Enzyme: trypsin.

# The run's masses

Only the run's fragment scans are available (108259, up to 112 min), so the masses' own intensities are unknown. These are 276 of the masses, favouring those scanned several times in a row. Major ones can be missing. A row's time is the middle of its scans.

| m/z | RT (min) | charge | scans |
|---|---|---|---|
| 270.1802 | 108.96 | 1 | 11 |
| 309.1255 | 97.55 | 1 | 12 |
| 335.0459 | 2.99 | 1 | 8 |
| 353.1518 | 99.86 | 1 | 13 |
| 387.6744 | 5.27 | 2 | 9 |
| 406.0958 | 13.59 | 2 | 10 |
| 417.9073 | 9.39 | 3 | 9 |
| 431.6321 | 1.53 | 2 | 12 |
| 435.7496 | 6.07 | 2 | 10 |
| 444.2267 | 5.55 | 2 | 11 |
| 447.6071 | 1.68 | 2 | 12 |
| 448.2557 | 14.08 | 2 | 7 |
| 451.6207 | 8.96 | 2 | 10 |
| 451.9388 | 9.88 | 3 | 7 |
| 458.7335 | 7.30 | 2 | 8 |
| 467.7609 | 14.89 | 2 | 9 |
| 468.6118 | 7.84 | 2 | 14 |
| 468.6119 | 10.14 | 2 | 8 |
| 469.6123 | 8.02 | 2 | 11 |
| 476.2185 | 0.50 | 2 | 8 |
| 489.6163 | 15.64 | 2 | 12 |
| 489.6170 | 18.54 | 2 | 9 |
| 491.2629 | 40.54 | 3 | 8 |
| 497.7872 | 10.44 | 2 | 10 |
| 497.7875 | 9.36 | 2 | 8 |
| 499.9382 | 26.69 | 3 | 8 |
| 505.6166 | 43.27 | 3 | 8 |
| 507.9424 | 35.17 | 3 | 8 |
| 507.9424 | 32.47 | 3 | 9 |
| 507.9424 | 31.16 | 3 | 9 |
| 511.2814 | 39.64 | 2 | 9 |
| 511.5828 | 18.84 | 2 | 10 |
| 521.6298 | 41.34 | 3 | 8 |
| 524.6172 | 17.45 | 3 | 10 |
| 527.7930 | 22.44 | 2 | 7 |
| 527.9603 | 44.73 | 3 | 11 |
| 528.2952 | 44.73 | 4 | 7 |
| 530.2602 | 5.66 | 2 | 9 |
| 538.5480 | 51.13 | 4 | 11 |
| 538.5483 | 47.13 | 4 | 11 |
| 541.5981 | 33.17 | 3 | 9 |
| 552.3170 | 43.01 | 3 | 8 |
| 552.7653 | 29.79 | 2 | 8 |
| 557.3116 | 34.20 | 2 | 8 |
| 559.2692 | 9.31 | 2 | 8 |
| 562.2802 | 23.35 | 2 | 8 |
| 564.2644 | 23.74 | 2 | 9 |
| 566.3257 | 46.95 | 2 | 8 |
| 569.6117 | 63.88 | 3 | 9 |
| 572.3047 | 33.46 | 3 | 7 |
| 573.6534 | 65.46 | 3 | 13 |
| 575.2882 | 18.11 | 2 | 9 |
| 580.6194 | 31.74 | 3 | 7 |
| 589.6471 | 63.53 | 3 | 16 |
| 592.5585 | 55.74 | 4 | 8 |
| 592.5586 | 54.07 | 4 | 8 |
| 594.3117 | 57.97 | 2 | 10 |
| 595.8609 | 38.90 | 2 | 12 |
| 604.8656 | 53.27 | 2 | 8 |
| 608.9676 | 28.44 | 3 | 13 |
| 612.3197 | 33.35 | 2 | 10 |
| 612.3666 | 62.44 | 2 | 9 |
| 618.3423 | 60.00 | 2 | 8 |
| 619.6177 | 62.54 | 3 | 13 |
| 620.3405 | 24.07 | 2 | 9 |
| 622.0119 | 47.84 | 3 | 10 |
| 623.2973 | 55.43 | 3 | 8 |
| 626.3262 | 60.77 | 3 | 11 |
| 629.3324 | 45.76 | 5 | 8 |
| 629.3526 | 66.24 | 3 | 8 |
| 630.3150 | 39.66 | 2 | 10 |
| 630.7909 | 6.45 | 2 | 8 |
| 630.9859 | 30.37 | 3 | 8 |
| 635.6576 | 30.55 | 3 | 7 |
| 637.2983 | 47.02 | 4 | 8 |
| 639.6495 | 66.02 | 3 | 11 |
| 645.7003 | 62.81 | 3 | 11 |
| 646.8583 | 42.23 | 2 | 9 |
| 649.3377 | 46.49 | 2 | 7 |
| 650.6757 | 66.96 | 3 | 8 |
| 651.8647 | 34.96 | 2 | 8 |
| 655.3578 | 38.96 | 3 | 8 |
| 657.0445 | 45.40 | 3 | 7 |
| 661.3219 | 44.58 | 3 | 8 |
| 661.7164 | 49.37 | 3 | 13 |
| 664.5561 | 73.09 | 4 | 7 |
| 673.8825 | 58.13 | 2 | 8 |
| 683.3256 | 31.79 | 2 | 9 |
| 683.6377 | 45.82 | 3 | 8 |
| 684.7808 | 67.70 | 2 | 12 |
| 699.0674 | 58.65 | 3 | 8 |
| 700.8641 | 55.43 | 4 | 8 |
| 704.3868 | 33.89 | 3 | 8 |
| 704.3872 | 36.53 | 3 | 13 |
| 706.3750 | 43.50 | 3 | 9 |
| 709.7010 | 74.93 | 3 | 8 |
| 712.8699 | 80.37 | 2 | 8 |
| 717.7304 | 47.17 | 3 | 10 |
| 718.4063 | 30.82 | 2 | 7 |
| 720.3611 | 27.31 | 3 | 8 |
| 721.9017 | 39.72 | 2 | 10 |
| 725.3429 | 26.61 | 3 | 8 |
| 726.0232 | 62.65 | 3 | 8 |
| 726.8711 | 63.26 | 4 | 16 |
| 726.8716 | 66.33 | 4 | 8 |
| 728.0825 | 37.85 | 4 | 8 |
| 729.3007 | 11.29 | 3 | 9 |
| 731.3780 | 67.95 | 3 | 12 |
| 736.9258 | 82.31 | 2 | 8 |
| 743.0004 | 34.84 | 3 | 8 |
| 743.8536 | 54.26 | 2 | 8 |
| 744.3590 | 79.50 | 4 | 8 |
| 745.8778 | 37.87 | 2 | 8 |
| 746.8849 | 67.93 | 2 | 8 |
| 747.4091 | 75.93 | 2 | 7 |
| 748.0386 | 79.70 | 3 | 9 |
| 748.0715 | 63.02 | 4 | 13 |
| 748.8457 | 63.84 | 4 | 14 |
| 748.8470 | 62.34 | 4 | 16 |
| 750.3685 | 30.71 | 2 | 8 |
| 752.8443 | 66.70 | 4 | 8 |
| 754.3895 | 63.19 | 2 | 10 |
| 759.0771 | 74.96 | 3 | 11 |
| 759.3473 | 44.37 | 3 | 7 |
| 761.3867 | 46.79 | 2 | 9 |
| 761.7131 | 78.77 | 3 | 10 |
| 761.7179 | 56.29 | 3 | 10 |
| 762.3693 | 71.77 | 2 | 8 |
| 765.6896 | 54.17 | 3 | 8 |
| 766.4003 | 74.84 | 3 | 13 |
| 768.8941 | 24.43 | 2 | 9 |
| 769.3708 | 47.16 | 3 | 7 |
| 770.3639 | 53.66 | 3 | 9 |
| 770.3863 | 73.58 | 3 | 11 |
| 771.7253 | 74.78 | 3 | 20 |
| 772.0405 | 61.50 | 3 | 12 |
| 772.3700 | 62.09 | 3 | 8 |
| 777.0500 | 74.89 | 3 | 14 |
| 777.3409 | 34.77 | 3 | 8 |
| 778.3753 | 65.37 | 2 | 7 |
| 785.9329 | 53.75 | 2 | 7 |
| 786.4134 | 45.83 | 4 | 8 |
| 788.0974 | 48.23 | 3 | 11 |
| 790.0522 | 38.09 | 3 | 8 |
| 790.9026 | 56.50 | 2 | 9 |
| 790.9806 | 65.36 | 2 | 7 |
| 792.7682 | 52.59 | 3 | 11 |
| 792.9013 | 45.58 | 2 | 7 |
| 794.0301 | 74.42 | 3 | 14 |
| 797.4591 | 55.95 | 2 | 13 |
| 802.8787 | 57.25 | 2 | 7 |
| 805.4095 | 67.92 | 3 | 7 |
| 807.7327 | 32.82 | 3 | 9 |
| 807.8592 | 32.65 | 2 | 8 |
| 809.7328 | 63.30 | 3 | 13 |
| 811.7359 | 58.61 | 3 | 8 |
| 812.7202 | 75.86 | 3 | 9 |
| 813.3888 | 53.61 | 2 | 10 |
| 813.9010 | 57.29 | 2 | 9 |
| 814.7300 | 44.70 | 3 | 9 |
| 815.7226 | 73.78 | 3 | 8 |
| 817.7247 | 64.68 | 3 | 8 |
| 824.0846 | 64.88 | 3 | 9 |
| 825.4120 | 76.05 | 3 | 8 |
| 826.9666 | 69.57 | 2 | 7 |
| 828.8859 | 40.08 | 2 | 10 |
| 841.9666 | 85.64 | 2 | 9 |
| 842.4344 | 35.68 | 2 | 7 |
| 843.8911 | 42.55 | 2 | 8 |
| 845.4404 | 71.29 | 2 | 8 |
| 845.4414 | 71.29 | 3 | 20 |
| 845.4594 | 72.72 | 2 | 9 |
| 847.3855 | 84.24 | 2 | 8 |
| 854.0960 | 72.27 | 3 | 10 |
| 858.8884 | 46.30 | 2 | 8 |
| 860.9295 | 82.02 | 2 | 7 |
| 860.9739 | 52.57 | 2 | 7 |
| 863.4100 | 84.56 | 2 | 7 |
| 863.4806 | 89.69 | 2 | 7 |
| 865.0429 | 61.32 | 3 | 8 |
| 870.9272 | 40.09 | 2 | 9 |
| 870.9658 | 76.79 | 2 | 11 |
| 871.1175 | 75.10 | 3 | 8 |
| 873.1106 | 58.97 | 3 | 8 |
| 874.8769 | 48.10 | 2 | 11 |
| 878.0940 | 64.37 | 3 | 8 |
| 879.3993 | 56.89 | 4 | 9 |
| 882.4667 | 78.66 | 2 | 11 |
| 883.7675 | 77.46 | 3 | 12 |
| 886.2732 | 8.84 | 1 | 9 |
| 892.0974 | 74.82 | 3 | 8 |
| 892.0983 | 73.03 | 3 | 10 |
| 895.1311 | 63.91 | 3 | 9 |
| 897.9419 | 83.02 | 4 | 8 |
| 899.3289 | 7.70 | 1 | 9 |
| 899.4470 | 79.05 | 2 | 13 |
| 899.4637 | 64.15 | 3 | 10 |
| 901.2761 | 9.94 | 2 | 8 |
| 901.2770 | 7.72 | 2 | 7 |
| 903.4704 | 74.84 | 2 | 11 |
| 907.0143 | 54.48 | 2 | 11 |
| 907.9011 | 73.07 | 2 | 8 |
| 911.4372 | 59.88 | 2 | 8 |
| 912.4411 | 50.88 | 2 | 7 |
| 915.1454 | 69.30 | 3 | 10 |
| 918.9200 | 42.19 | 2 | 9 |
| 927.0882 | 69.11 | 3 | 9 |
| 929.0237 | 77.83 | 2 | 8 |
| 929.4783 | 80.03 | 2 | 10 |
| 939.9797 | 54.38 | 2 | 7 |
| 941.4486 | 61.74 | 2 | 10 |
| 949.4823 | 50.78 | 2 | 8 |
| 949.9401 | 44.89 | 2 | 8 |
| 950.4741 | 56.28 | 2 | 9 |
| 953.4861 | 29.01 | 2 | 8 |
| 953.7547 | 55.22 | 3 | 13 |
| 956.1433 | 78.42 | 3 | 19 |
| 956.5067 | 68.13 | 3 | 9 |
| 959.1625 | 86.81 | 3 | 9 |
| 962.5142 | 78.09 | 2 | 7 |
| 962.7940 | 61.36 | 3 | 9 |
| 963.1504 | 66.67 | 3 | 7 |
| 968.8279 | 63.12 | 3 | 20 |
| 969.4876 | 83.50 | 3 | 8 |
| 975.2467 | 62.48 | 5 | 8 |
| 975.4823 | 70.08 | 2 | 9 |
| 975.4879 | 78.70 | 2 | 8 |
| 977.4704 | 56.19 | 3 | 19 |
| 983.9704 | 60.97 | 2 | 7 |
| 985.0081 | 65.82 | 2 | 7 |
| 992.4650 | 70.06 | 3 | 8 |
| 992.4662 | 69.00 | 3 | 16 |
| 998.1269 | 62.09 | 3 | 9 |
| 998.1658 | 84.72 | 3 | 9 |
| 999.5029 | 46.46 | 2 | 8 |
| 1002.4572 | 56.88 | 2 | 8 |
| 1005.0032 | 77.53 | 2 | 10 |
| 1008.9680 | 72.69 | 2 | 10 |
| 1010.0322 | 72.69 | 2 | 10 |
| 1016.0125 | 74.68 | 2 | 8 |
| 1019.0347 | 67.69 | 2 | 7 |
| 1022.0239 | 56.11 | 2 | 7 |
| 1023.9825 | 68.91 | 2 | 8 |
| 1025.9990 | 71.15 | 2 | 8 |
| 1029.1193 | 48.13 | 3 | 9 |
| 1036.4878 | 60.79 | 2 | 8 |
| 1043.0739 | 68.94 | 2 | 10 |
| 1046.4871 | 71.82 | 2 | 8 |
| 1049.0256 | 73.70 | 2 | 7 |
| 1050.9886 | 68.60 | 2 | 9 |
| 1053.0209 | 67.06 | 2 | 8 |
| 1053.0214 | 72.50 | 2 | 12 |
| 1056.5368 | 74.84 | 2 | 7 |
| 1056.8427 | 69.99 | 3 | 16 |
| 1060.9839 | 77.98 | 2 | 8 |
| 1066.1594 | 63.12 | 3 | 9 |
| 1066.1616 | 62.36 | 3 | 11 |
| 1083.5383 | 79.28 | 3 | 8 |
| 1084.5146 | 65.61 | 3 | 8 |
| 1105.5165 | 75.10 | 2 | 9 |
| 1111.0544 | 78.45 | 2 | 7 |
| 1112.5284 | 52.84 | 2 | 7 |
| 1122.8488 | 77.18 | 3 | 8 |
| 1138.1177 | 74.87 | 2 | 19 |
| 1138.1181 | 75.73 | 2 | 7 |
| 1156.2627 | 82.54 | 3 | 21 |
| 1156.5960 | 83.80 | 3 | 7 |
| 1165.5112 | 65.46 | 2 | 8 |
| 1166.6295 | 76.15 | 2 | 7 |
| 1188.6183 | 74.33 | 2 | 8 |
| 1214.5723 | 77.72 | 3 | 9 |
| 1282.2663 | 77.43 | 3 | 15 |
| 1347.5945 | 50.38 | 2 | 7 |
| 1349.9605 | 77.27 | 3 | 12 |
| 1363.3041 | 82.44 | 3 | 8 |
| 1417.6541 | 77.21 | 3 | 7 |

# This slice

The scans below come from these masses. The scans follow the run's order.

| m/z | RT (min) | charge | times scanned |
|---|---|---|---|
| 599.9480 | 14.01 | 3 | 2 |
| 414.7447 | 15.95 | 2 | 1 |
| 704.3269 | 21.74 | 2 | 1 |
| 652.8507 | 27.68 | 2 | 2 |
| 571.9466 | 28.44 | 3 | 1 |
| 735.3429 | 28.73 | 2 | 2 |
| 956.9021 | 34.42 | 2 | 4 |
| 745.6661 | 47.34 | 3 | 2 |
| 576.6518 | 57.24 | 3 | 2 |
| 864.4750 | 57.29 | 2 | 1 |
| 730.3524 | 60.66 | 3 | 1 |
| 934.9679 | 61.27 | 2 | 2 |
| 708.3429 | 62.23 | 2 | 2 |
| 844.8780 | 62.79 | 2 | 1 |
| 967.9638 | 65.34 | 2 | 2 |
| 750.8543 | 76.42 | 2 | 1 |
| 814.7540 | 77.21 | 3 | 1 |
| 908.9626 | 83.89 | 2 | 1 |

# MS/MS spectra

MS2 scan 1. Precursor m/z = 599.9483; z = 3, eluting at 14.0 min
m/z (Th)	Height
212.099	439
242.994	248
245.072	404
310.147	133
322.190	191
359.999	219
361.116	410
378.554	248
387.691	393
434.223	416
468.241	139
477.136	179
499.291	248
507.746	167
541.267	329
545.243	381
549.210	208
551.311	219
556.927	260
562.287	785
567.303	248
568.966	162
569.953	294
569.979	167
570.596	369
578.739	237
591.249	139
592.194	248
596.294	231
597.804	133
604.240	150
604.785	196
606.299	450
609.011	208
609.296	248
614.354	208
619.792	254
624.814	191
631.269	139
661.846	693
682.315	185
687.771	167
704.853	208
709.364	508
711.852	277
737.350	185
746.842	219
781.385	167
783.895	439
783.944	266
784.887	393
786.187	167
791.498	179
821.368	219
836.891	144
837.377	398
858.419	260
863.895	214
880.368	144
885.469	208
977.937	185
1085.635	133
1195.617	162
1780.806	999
Likeliest peptide: AC[Carbamidomethyl]EDKIKEDFQATSR
Confidence: 99%
Fragment matches: 562.287 y5+; 661.846 y11++; 709.364 y6+; 783.895 y13++; 361.116 b3+; 545.243 b9++; 541.267 y9++; 863.895 y14++; 604.240 b5+; 597.804 y10++

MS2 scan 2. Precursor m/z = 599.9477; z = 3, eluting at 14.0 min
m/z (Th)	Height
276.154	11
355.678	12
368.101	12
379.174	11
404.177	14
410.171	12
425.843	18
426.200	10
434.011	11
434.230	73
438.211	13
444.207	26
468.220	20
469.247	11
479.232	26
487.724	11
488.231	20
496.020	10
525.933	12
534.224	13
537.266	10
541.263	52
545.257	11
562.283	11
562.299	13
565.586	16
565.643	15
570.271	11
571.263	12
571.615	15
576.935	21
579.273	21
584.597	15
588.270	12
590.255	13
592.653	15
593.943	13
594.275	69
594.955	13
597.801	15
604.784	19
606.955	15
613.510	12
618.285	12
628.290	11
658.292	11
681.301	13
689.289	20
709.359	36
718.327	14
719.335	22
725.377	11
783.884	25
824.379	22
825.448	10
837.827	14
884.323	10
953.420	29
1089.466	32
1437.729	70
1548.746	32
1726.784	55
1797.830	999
Same precursor as scan 1 and at about the same time. Recurring here: that scan's y5+, y6+, y9++, y10++ and y13++.
Likeliest peptide: AC[Carbamidomethyl]EDKIKEDFQATSR
Confidence: 99%
Fragment matches: 1797.830 parent+; 434.230 y4+; 1437.729 y12+; 594.275 parent-NH3+++; 1726.784 y14+; 541.263 y9++; 709.359 y6+; 1548.746 y13-H2O+; 1089.466 b9+; 953.420 y8+; 783.884 y13++; 824.379 y7+; 468.220 y8-H2O++; 597.801 y10++; 404.177 y7-NH3++; 718.327 b12++; 593.943 parent-H2O+++; 562.299 y5+; 545.257 b9++; 487.724 b8++

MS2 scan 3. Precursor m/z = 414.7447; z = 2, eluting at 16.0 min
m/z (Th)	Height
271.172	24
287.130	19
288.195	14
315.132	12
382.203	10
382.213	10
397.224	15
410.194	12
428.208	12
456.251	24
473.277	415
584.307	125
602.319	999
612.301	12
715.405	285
Likeliest peptide: LLENNIL
Confidence: 65%
Could also be: something unlisted (35%)
Fragment matches: 602.319 y5+; 473.277 y4+; 715.405 y6+; 584.307 b5+; 456.251 y4-NH3+

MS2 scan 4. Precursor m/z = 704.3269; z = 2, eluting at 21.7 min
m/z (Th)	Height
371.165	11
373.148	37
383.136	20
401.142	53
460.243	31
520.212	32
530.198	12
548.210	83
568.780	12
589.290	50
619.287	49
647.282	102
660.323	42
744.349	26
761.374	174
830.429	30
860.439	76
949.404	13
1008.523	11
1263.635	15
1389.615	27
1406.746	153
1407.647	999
Likeliest peptide: C[Pyro-carbamidomethyl]KEFVTAEGQQK
Confidence: 70%
Could also be: something unlisted (30%)
Fragment matches: 1407.647 parent+; 761.374 y7+; 647.282 b5+; 548.210 b4+; 860.439 y8+; 401.142 b3+; 589.290 y5+; 619.287 a5+; 660.323 y6+; 373.148 a3+; 460.243 y4+; 744.349 y7-NH3+; 383.136 b3-H2O+; 530.198 b4-H2O+; 568.780 y10++

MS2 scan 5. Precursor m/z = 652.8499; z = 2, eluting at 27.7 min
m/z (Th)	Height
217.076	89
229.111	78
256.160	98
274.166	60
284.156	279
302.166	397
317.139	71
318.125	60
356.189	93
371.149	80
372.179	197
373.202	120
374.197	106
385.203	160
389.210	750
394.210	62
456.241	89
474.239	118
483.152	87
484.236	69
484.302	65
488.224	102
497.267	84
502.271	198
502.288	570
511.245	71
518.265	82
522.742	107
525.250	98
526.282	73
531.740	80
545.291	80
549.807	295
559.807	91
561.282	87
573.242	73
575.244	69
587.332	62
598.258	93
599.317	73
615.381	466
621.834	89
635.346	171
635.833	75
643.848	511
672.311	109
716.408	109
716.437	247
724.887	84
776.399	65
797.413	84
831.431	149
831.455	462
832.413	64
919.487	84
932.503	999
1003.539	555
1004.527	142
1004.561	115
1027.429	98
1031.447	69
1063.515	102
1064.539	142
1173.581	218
Likeliest peptide: TSIATDTIINQK
Confidence: 99%
Fragment matches: 932.503 y8+; 389.210 y3+; 1003.539 y9+; 643.848 parent-H2O++; 615.381 y5+; 831.455 y7+; 302.166 b3+; 549.807 y10-H2O++; 284.156 b3-H2O+; 716.437 y6+; 502.271 y9++; 373.202 b4+; 672.311 b7-H2O+; 356.189 internal-INQ; 456.241 b5-H2O+

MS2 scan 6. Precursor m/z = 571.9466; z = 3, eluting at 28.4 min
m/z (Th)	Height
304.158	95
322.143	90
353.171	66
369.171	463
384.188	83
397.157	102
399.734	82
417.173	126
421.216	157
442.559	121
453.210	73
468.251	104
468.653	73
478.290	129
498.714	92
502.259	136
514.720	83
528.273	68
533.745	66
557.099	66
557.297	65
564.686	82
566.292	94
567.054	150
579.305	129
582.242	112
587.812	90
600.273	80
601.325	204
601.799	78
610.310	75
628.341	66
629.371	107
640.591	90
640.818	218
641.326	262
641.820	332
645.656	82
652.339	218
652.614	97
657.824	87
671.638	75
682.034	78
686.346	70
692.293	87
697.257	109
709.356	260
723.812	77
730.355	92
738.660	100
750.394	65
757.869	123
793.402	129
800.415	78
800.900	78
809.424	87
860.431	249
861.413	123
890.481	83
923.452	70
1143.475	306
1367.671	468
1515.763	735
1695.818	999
Likeliest peptide: QAFSPSHVC[Carbamidomethyl]VVTPER
Confidence: 99%
Fragment matches: 1367.671 y12+; 369.171 b7-H2O++; 860.431 y7+; 640.818 y11++; 601.325 y5+; 421.216 internal-PSHV; 502.259 y4+; 793.402 y14++; 417.173 b4-NH3+; 757.869 y13++; 304.158 y2+; 498.714 b9-H2O++; 384.188 y3-NH3+; 600.273 b6-H2O+

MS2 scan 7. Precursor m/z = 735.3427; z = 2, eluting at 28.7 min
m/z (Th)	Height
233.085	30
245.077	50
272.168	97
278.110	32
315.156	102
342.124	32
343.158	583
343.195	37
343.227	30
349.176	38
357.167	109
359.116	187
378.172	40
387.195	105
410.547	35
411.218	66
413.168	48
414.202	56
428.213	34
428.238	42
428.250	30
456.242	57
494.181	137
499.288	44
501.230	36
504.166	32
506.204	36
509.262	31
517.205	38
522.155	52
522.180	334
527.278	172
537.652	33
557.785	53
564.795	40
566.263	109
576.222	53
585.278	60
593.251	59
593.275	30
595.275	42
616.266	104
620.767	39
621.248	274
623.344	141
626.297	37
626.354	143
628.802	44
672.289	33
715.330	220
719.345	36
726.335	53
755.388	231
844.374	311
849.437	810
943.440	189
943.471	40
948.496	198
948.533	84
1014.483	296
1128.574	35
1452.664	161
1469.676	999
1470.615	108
Likeliest peptide: DENYVPEPLEHK
Confidence: 70%
Could also be: something unlisted (30%)
Fragment matches: 1469.676 parent+; 849.437 y7+; 522.180 b4+; 621.248 b5+; 359.116 b3+; 623.344 y5+; 948.533 y8+; 593.251 a5+; 726.335 parent-H2O++; 245.077 b2+; 504.166 b4-H2O+; 509.262 y4-NH3+

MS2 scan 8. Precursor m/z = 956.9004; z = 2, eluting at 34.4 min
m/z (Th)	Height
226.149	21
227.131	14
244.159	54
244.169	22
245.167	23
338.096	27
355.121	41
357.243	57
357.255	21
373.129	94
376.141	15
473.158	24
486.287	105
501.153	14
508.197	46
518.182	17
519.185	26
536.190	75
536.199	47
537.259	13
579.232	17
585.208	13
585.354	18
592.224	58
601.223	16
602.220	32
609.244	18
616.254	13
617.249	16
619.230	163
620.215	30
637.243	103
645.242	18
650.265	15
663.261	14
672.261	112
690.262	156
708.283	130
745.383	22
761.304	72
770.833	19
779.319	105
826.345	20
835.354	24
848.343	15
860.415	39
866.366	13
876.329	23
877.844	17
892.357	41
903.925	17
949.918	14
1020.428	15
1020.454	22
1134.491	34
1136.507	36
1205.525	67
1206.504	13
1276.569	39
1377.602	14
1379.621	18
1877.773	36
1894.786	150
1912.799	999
Likeliest peptide: ENEYTAANC[Carbamidomethyl]DC[Carbamidomethyl]VELPK
Confidence: 99%
Fragment matches: 1912.799 parent+; 619.230 b5-H2O+; 690.262 b6-H2O+; 708.283 b6+; 779.319 b7+; 486.287 y4+; 637.243 b5+; 373.129 b3+; 761.304 b7-H2O+; 1205.525 y10+; 536.199 b4+; 355.121 b3-H2O+; 1276.569 y11+; 860.415 y7+; 1134.491 y9+; 620.215 b5-NH3+; 835.354 y14++; 876.329 b8-NH3+; 745.383 y6+; 1020.454 y8+; 244.169 y2+; 357.255 y3+; 826.345 y14-H2O++; 770.833 y13++; 585.354 y5+; 518.182 b4-H2O+; 1377.602 y12+

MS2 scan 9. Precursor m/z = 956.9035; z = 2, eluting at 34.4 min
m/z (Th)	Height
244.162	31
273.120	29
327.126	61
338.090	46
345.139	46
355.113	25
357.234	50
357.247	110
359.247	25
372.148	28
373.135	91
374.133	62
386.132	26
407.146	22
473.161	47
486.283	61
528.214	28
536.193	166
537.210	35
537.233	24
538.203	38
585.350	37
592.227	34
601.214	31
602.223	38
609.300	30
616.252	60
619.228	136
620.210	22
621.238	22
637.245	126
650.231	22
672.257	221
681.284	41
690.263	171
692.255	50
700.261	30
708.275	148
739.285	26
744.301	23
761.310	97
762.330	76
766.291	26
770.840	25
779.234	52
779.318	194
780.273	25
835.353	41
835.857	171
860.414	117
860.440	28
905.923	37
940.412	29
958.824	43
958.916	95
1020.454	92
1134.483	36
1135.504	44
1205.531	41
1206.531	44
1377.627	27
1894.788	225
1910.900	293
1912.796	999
Same precursor as scan 8 and at about the same time. Recurring here: scan 8's y5+, y7+, y8+, y9+, y10+, y12+, y13++ and y14++.
Likeliest peptide: ENEYTAANC[Carbamidomethyl]DC[Carbamidomethyl]VELPK
Confidence: 99%
Fragment matches: 1912.796 parent+; 779.318 b7+; 690.263 b6-H2O+; 536.193 b4+; 708.275 b6+; 619.228 b5-H2O+; 637.245 b5+; 860.414 y7+; 357.247 y3+; 761.310 b7-H2O+; 1020.454 y8+; 373.135 b3+; 762.330 y13-NH3++; 486.283 y4+; 345.139 a3+; 1206.531 y10+ iso1; 835.353 y14++; 1205.531 y10+; 585.350 y5+; 1134.483 y9+; 244.162 y2+; 1377.627 y12+; 770.840 y13++; 620.210 b5-NH3+

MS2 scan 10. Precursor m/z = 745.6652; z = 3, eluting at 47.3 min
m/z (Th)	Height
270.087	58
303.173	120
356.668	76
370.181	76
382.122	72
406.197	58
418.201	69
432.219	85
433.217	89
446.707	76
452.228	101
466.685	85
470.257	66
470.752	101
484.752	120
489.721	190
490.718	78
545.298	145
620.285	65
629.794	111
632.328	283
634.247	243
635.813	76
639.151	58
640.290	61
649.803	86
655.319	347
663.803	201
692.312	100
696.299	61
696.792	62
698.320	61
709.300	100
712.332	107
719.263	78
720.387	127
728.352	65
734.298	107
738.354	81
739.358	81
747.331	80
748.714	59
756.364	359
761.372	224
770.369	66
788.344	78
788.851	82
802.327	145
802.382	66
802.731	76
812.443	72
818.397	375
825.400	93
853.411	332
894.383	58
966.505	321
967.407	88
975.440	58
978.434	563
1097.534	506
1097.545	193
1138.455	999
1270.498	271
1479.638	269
Likeliest peptide: AFEHGITPIMC[Carbamidomethyl]C[Carbamidomethyl]GESLEQR
Confidence: 99%
Fragment matches: 1138.455 y9+; 978.434 y8+; 818.397 y7+; 756.364 b7+; 655.319 b6+; 853.411 b8+; 966.505 b9+; 632.328 y5+; 1479.638 y12+; 761.372 y6+; 1097.545 b10+; 489.721 y8++; 545.298 y4+; 802.327 b14++; 303.173 y2+; 709.300 b12++; 432.219 y3+; 738.354 b7-H2O+; 719.263 internal-PIMC[Carbamidomethyl]C[Carbamidomethyl]G; 418.201 b8-H2O++; 620.285 b11-H2O++

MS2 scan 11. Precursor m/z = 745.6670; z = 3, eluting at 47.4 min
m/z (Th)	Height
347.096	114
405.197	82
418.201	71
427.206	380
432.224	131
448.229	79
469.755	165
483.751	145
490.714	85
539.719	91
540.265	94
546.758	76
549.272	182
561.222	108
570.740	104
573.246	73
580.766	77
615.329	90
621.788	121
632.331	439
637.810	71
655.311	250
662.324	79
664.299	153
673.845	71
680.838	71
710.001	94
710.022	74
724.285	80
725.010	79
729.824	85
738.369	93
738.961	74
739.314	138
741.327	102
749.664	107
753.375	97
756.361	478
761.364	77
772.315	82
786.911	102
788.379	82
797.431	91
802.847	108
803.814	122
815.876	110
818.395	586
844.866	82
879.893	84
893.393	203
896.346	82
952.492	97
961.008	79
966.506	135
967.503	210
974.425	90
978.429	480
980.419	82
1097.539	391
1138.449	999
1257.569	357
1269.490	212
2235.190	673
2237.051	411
Same precursor as scan 10 and at about the same time. Recurring here: scan 10's b9+, b10+, y3+, y5+, y6+, y7+, y8+ and y9+.
Likeliest peptide: AFEHGITPIMC[Carbamidomethyl]C[Carbamidomethyl]GESLEQR
Confidence: 99%
Fragment matches: 1138.449 y9+; 818.395 y7+; 978.429 y8+; 756.361 b7+; 632.331 y5+; 1097.539 b10+; 427.206 b8++; 1257.569 b11+; 655.311 b6+; 1269.490 y10+; 893.393 b16-H2O++; 549.272 b10++; 483.751 b9++; 966.506 b9+; 432.224 y3+; 561.222 y9-NH3++; 540.265 b10-H2O++; 761.364 y6+; 418.201 b8-H2O++

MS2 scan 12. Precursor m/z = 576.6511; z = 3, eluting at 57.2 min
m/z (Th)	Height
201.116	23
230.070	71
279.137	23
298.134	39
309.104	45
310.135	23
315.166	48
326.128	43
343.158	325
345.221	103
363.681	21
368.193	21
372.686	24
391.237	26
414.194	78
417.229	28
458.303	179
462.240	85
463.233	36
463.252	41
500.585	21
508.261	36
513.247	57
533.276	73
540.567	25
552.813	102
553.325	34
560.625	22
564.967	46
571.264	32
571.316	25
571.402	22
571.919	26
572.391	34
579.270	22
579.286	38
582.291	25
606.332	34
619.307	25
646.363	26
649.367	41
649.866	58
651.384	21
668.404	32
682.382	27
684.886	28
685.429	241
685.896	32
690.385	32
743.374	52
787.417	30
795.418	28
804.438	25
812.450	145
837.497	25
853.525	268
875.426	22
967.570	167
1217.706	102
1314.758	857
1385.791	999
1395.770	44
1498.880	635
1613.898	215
Likeliest peptide: NDLAPLHNPANLIGIR
Confidence: 75%
Could also be: NDLAPLHNPANIIGIR (25%)
Fragment matches, taking the likeliest candidate: 1385.791 y13+; 1314.758 y12+; 1498.880 y14+; 343.158 b3+; 853.525 y8+; 685.429 y6+; 1613.898 y15+; 458.303 y4+; 967.570 y9+; 345.221 y3+; 552.813 y10++; 1217.706 y11+; 462.240 internal-PLHN; 414.194 b4+; 649.866 y12-NH3++ iso1; 743.374 b7-H2O+; 315.166 a3+; 326.128 b3-NH3+; 649.367 y12-NH3++; 579.286 b11++; 606.332 b6-H2O+; 668.404 y6-NH3+; 684.886 y13-NH3++; 372.686 b7-NH3++; 875.426 b8+

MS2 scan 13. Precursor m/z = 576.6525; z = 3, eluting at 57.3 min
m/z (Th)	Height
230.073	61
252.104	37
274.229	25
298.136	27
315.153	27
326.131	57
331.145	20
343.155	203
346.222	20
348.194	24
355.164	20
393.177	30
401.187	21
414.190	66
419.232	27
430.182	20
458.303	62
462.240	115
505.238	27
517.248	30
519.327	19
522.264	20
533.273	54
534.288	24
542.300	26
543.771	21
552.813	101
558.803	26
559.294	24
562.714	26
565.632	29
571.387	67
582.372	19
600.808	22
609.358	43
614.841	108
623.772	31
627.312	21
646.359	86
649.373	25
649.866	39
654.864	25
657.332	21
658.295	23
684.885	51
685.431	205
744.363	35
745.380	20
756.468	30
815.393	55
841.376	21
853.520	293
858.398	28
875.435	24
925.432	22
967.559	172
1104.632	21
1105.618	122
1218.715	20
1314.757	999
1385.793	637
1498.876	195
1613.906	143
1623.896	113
Likeliest peptide: NDLAPLHNPANLIGIR
Confidence: 75%
Could also be: NDLAPLHNPANIIGIR (25%)
Fragment matches, taking the likeliest candidate: 1314.757 y12+; 1385.793 y13+; 853.520 y8+; 685.431 y6+; 343.155 b3+; 1498.876 y14+; 967.559 y9+; 1613.906 y15+; 462.240 internal-PLHN; 552.813 y10++; 571.387 y5+; 414.190 b4+; 458.303 y4+; 230.073 b2+; 326.131 b3-NH3+; 684.885 y13-NH3++; 609.358 y11++; 744.363 b7-NH3+; 756.468 y7+; 858.398 b8-NH3+; 649.373 y12-NH3++; 875.435 b8+; 559.294 internal-PLHNP; 627.312 b12-NH3++; 1104.632 y10+; 522.264 b10++

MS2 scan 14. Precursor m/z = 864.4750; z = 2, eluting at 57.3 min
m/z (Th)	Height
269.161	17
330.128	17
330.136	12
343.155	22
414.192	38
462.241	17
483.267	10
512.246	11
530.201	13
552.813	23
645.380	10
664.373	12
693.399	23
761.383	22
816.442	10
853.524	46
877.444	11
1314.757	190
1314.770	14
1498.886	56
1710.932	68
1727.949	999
Likeliest peptide: NDLAPLHNPANLIGIR
Confidence: 65%
Could also be: NDLAPLHNPANIIGIR (20%)
Fragment matches, taking the likeliest candidate: 1727.949 parent+; 1498.886 y14+; 853.524 y8+; 414.192 b4+; 552.813 y10++; 693.399 y13++; 761.383 b7+; 343.155 b3+; 1314.770 y12+

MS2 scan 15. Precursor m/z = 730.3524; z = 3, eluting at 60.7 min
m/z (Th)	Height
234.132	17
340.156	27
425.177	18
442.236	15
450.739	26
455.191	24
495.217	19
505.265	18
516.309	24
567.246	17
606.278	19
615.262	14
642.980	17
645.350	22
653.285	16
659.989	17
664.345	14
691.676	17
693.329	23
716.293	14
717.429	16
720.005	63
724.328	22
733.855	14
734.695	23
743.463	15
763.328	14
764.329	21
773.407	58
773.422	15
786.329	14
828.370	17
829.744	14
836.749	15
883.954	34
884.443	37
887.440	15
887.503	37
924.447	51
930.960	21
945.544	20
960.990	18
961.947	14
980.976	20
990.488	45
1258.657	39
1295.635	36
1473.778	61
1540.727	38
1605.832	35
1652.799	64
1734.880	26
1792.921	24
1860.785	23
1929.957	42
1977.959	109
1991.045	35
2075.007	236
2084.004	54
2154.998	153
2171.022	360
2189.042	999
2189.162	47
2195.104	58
Likeliest peptide: NPGADMMLTKDEIQEDLIR
Confidence: 99%
Fragment matches: 2189.042 parent+; 2075.007 y18+; 1977.959 y17+; 1258.657 y10+; 340.156 b4+; 1734.880 y14+; 516.309 y4+; 455.191 b5+; 645.350 y5+; 980.976 y17-NH3++; 960.990 y16++; 828.370 b15-H2O++; 659.989 y17+++; 773.422 y6+

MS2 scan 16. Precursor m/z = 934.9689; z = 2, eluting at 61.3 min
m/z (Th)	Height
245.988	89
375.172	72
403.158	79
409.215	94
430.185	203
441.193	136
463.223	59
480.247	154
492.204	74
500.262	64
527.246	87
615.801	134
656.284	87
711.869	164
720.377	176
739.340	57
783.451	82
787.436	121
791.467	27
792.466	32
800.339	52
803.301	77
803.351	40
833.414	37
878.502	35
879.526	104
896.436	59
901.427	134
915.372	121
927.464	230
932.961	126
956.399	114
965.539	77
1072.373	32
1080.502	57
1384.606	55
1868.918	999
Likeliest peptide: LDSNPEFTSSVIVAYAR
Confidence: 50%
Could also be: LDSNPEFTSSVLVAYAR (50%)
Fragment matches, taking the likeliest candidate: 1868.918 parent+; 430.185 b4+; 720.377 y13++; 711.869 y13-NH3++; 480.247 y4+; 409.215 y3+; 527.246 b5+; 656.284 b6+; 965.539 y9+; 463.223 y4-NH3+; 803.351 b7+; 878.502 y8+; 791.467 y7+

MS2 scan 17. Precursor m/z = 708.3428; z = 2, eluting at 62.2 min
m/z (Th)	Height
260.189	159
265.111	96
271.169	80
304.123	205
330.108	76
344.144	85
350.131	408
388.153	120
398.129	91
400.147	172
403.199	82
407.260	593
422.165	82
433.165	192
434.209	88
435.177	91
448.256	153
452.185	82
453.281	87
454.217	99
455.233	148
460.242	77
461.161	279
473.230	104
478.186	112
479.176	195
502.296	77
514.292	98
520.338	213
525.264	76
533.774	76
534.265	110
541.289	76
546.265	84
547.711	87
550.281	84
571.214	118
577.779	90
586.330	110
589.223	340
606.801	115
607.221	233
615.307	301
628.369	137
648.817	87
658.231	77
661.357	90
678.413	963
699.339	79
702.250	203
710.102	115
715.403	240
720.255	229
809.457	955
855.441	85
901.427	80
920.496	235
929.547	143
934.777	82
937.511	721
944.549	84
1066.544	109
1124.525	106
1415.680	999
Likeliest peptide: EGYEQMSALFLK
Confidence: 99%
Fragment matches: 1415.680 parent+; 678.413 y6+; 809.457 y7+; 937.511 y8+; 407.260 y3+; 350.131 b3+; 589.223 b5-H2O+; 615.307 y10++; 461.161 b4-H2O+; 920.496 y8-NH3+; 607.221 b5+; 720.255 b6-H2O+; 520.338 y4+; 479.176 b4+; 260.189 y2+; 606.801 y10-NH3++; 478.186 internal-GYEQ; 1066.544 y9+; 403.199 internal-MSAL; 699.339 parent-H2O++; 525.264 y9-NH3++; 533.774 y9++

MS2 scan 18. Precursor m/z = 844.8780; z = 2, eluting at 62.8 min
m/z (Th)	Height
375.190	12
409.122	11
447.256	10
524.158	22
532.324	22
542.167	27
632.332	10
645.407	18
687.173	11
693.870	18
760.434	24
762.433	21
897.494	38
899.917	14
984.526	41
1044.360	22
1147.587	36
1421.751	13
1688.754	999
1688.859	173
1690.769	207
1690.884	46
Likeliest peptide: [Gln->pyro-Glu]-QADEDYSHDLMLLR
Confidence: 90%
Fragment matches: 1688.754 parent+; 984.526 y8+; 897.494 y7+; 1147.587 y9+; 542.167 b5+; 760.434 y6+; 524.158 b5-H2O+; 1044.360 b9+; 532.324 y4+; 645.407 y5+

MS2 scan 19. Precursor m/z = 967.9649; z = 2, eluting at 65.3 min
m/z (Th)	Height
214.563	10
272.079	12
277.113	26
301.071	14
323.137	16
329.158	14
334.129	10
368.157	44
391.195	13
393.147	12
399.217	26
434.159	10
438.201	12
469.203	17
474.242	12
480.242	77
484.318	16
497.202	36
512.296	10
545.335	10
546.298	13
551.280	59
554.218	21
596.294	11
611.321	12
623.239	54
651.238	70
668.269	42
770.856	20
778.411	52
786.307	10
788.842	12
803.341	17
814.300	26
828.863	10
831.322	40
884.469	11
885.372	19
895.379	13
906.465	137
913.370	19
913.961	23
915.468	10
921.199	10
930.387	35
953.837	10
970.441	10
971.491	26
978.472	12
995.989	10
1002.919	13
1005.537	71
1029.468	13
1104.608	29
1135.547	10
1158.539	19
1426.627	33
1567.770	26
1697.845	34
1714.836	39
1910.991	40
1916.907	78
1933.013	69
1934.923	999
Likeliest peptide: YGFEGNYVVGANIAGFEK
Confidence: 99%
Fragment matches: 1934.923 parent+; 906.465 y9+; 480.242 y4+; 1005.537 y10+; 651.238 b6-NH3+; 551.280 y5+; 778.411 y7+; 368.157 b3+; 668.269 b6+; 831.322 b7+; 1714.836 y16+; 497.202 b4+; 930.387 b8+; 1697.845 y16-NH3+; 1104.608 y11+; 1567.770 y15+; 814.300 b7-NH3+; 554.218 b5+; 913.370 b8-NH3+; 1029.468 b9+

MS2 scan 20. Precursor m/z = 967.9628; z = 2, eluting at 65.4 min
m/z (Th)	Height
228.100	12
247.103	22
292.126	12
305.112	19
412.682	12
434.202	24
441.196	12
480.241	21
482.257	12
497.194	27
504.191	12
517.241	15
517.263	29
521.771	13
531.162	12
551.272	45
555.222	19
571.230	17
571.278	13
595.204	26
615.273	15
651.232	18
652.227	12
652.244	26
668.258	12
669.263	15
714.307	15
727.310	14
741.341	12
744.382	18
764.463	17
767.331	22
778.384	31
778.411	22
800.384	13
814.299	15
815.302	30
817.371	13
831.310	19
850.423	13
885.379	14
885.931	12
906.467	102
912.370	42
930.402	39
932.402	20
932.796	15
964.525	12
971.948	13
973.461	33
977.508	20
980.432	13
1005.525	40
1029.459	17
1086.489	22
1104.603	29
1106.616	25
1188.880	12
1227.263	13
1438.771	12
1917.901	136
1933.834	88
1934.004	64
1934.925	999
The same precursor as scan 19 and at about the same time. Recurring here: scan 19's b8+, b9+, y4+, y5+, y7+, y9+, y10+ and y11+.
Likeliest peptide: YGFEGNYVVGANIAGFEK
Confidence: 99%
Fragment matches: 1934.925 parent+; 906.467 y9+; 551.272 y5+; 912.370 b8-H2O+; 1005.525 y10+; 930.402 b8+; 1104.603 y11+; 497.194 b4+; 1086.489 b10+; 778.411 y7+; 480.241 y4+; 831.310 b7+; 651.232 b6-NH3+; 1029.459 b9+; 814.299 b7-NH3+; 668.258 b6+

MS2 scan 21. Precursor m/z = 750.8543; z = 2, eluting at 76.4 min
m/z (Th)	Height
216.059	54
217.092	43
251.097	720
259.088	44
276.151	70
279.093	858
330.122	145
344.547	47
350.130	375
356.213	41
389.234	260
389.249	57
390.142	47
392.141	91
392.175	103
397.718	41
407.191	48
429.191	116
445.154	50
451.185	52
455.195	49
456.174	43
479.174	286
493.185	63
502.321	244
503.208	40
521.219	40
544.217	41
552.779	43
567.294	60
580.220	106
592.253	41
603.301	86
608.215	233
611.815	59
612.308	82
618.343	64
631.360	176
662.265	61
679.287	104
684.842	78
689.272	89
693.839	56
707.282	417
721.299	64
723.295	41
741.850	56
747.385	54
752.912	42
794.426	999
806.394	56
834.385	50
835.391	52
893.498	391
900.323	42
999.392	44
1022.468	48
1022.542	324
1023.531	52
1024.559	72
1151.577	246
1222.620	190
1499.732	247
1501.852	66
Likeliest peptide: DYAEEVYEILEK
Confidence: 99%
Fragment matches: 794.426 y6+; 279.093 b2+; 251.097 a2+; 707.282 b6+; 893.498 y7+; 350.130 b3+; 1022.542 y8+; 479.174 b4+; 389.234 y3+; 1151.577 y9+; 502.321 y4+; 608.215 b5+; 1222.620 y10+; 631.360 y5+; 580.220 a5+; 679.287 a6+; 689.272 b6-H2O+; 603.301 y10-NH3++; 684.842 y11-NH3++; 276.151 y2+; 567.294 y9-H2O++; 611.815 y10++; 741.850 parent-H2O++; 999.392 b8+; 356.213 internal-EIL; 397.718 y6++; 521.219 internal-EEVY

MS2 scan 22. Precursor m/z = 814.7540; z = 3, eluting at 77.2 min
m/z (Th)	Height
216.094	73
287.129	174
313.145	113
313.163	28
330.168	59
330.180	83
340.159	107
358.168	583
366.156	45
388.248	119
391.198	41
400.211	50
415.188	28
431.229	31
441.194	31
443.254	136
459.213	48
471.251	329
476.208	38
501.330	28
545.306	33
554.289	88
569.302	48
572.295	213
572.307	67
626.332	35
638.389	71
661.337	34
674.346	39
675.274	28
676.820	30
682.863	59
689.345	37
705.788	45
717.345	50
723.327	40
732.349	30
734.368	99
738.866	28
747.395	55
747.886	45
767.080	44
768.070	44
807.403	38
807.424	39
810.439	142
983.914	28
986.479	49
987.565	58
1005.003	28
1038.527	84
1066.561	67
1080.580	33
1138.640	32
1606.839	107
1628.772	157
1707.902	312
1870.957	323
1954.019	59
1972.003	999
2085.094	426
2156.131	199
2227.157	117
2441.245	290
Likeliest peptide: SGAAAITYTIENLAQQGDHIVAAK
Confidence: 99%
Fragment matches: 1972.003 y18+; 358.168 b5+; 2085.094 y19+; 471.251 b6+; 1870.957 y17+; 1707.902 y16+; 2156.131 y20+; 287.129 b4+; 810.439 y8+; 388.248 y4+; 2227.157 y21+; 340.159 b5-H2O+; 1606.839 y15+; 554.289 b7-H2O+; 216.094 b3+; 638.389 y6+; 572.307 b7+; 1066.561 y10+; 682.863 y13++; 1954.019 y18-H2O+; 747.395 y14++; 717.345 b8-H2O+; 569.302 y11++; 674.346 y13-NH3++; 738.866 y14-NH3++; 501.330 y5+

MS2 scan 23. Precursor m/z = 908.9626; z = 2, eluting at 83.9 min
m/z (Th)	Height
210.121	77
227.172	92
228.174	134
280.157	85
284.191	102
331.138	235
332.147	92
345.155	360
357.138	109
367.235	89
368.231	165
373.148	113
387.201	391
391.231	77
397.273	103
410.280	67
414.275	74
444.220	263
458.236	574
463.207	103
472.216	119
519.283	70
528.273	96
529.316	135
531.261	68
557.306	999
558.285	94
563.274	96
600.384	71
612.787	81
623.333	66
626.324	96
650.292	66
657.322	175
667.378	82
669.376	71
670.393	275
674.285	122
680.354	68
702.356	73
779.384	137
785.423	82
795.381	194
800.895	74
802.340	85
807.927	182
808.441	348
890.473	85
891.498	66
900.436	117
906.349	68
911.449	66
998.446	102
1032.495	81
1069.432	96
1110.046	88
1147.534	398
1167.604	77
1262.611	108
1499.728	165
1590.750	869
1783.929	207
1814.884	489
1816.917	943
Likeliest peptide: LIC[Carbamidomethyl]AVIDDYSYLIMK
Confidence: 99%
Fragment matches: 557.306 b5+; 1590.750 y13+; 458.236 b4+; 1147.534 y9+; 387.201 b3+; 345.155 internal-IC[Carbamidomethyl]A; 670.393 b6+; 444.220 internal-IC[Carbamidomethyl]AV; 331.138 internal-C[Carbamidomethyl]AV; 900.436 b8+; 227.172 b2+; 667.378 y5+; 785.423 b7+; 1032.495 y8+; 391.231 y3+; 680.354 y11++

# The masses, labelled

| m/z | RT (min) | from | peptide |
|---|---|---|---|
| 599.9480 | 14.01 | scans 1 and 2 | AC[Carbamidomethyl]EDKIKEDFQATSR |
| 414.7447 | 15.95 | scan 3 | LLENNIL (uncertain) |
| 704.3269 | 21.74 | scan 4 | C[Pyro-carbamidomethyl]KEFVTAEGQQK (uncertain) |
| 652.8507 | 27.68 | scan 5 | TSIATDTIINQK |
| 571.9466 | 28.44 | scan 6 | QAFSPSHVC[Carbamidomethyl]VVTPER |
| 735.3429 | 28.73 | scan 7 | DENYVPEPLEHK (uncertain) |
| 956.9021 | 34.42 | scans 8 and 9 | ENEYTAANC[Carbamidomethyl]DC[Carbamidomethyl]VELPK |
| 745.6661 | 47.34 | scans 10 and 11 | AFEHGITPIMC[Carbamidomethyl]C[Carbamidomethyl]GESLEQR |
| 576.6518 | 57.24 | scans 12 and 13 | NDLAPLHNPANLIGIR (I or L uncertain) |
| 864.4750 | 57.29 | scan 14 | NDLAPLHNPANLIGIR (I or L uncertain) |
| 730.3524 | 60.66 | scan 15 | NPGADMMLTKDEIQEDLIR |
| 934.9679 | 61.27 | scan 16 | LDSNPEFTSSVIVAYAR (I or L uncertain) |
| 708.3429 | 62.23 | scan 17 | EGYEQMSALFLK |
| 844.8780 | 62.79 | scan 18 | [Gln->pyro-Glu]-QADEDYSHDLMLLR |
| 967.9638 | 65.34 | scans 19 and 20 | YGFEGNYVVGANIAGFEK |
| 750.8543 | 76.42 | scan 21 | DYAEEVYEILEK |
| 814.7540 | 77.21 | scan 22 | SGAAAITYTIENLAQQGDHIVAAK |
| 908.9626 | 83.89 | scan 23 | LIC[Carbamidomethyl]AVIDDYSYLIMK |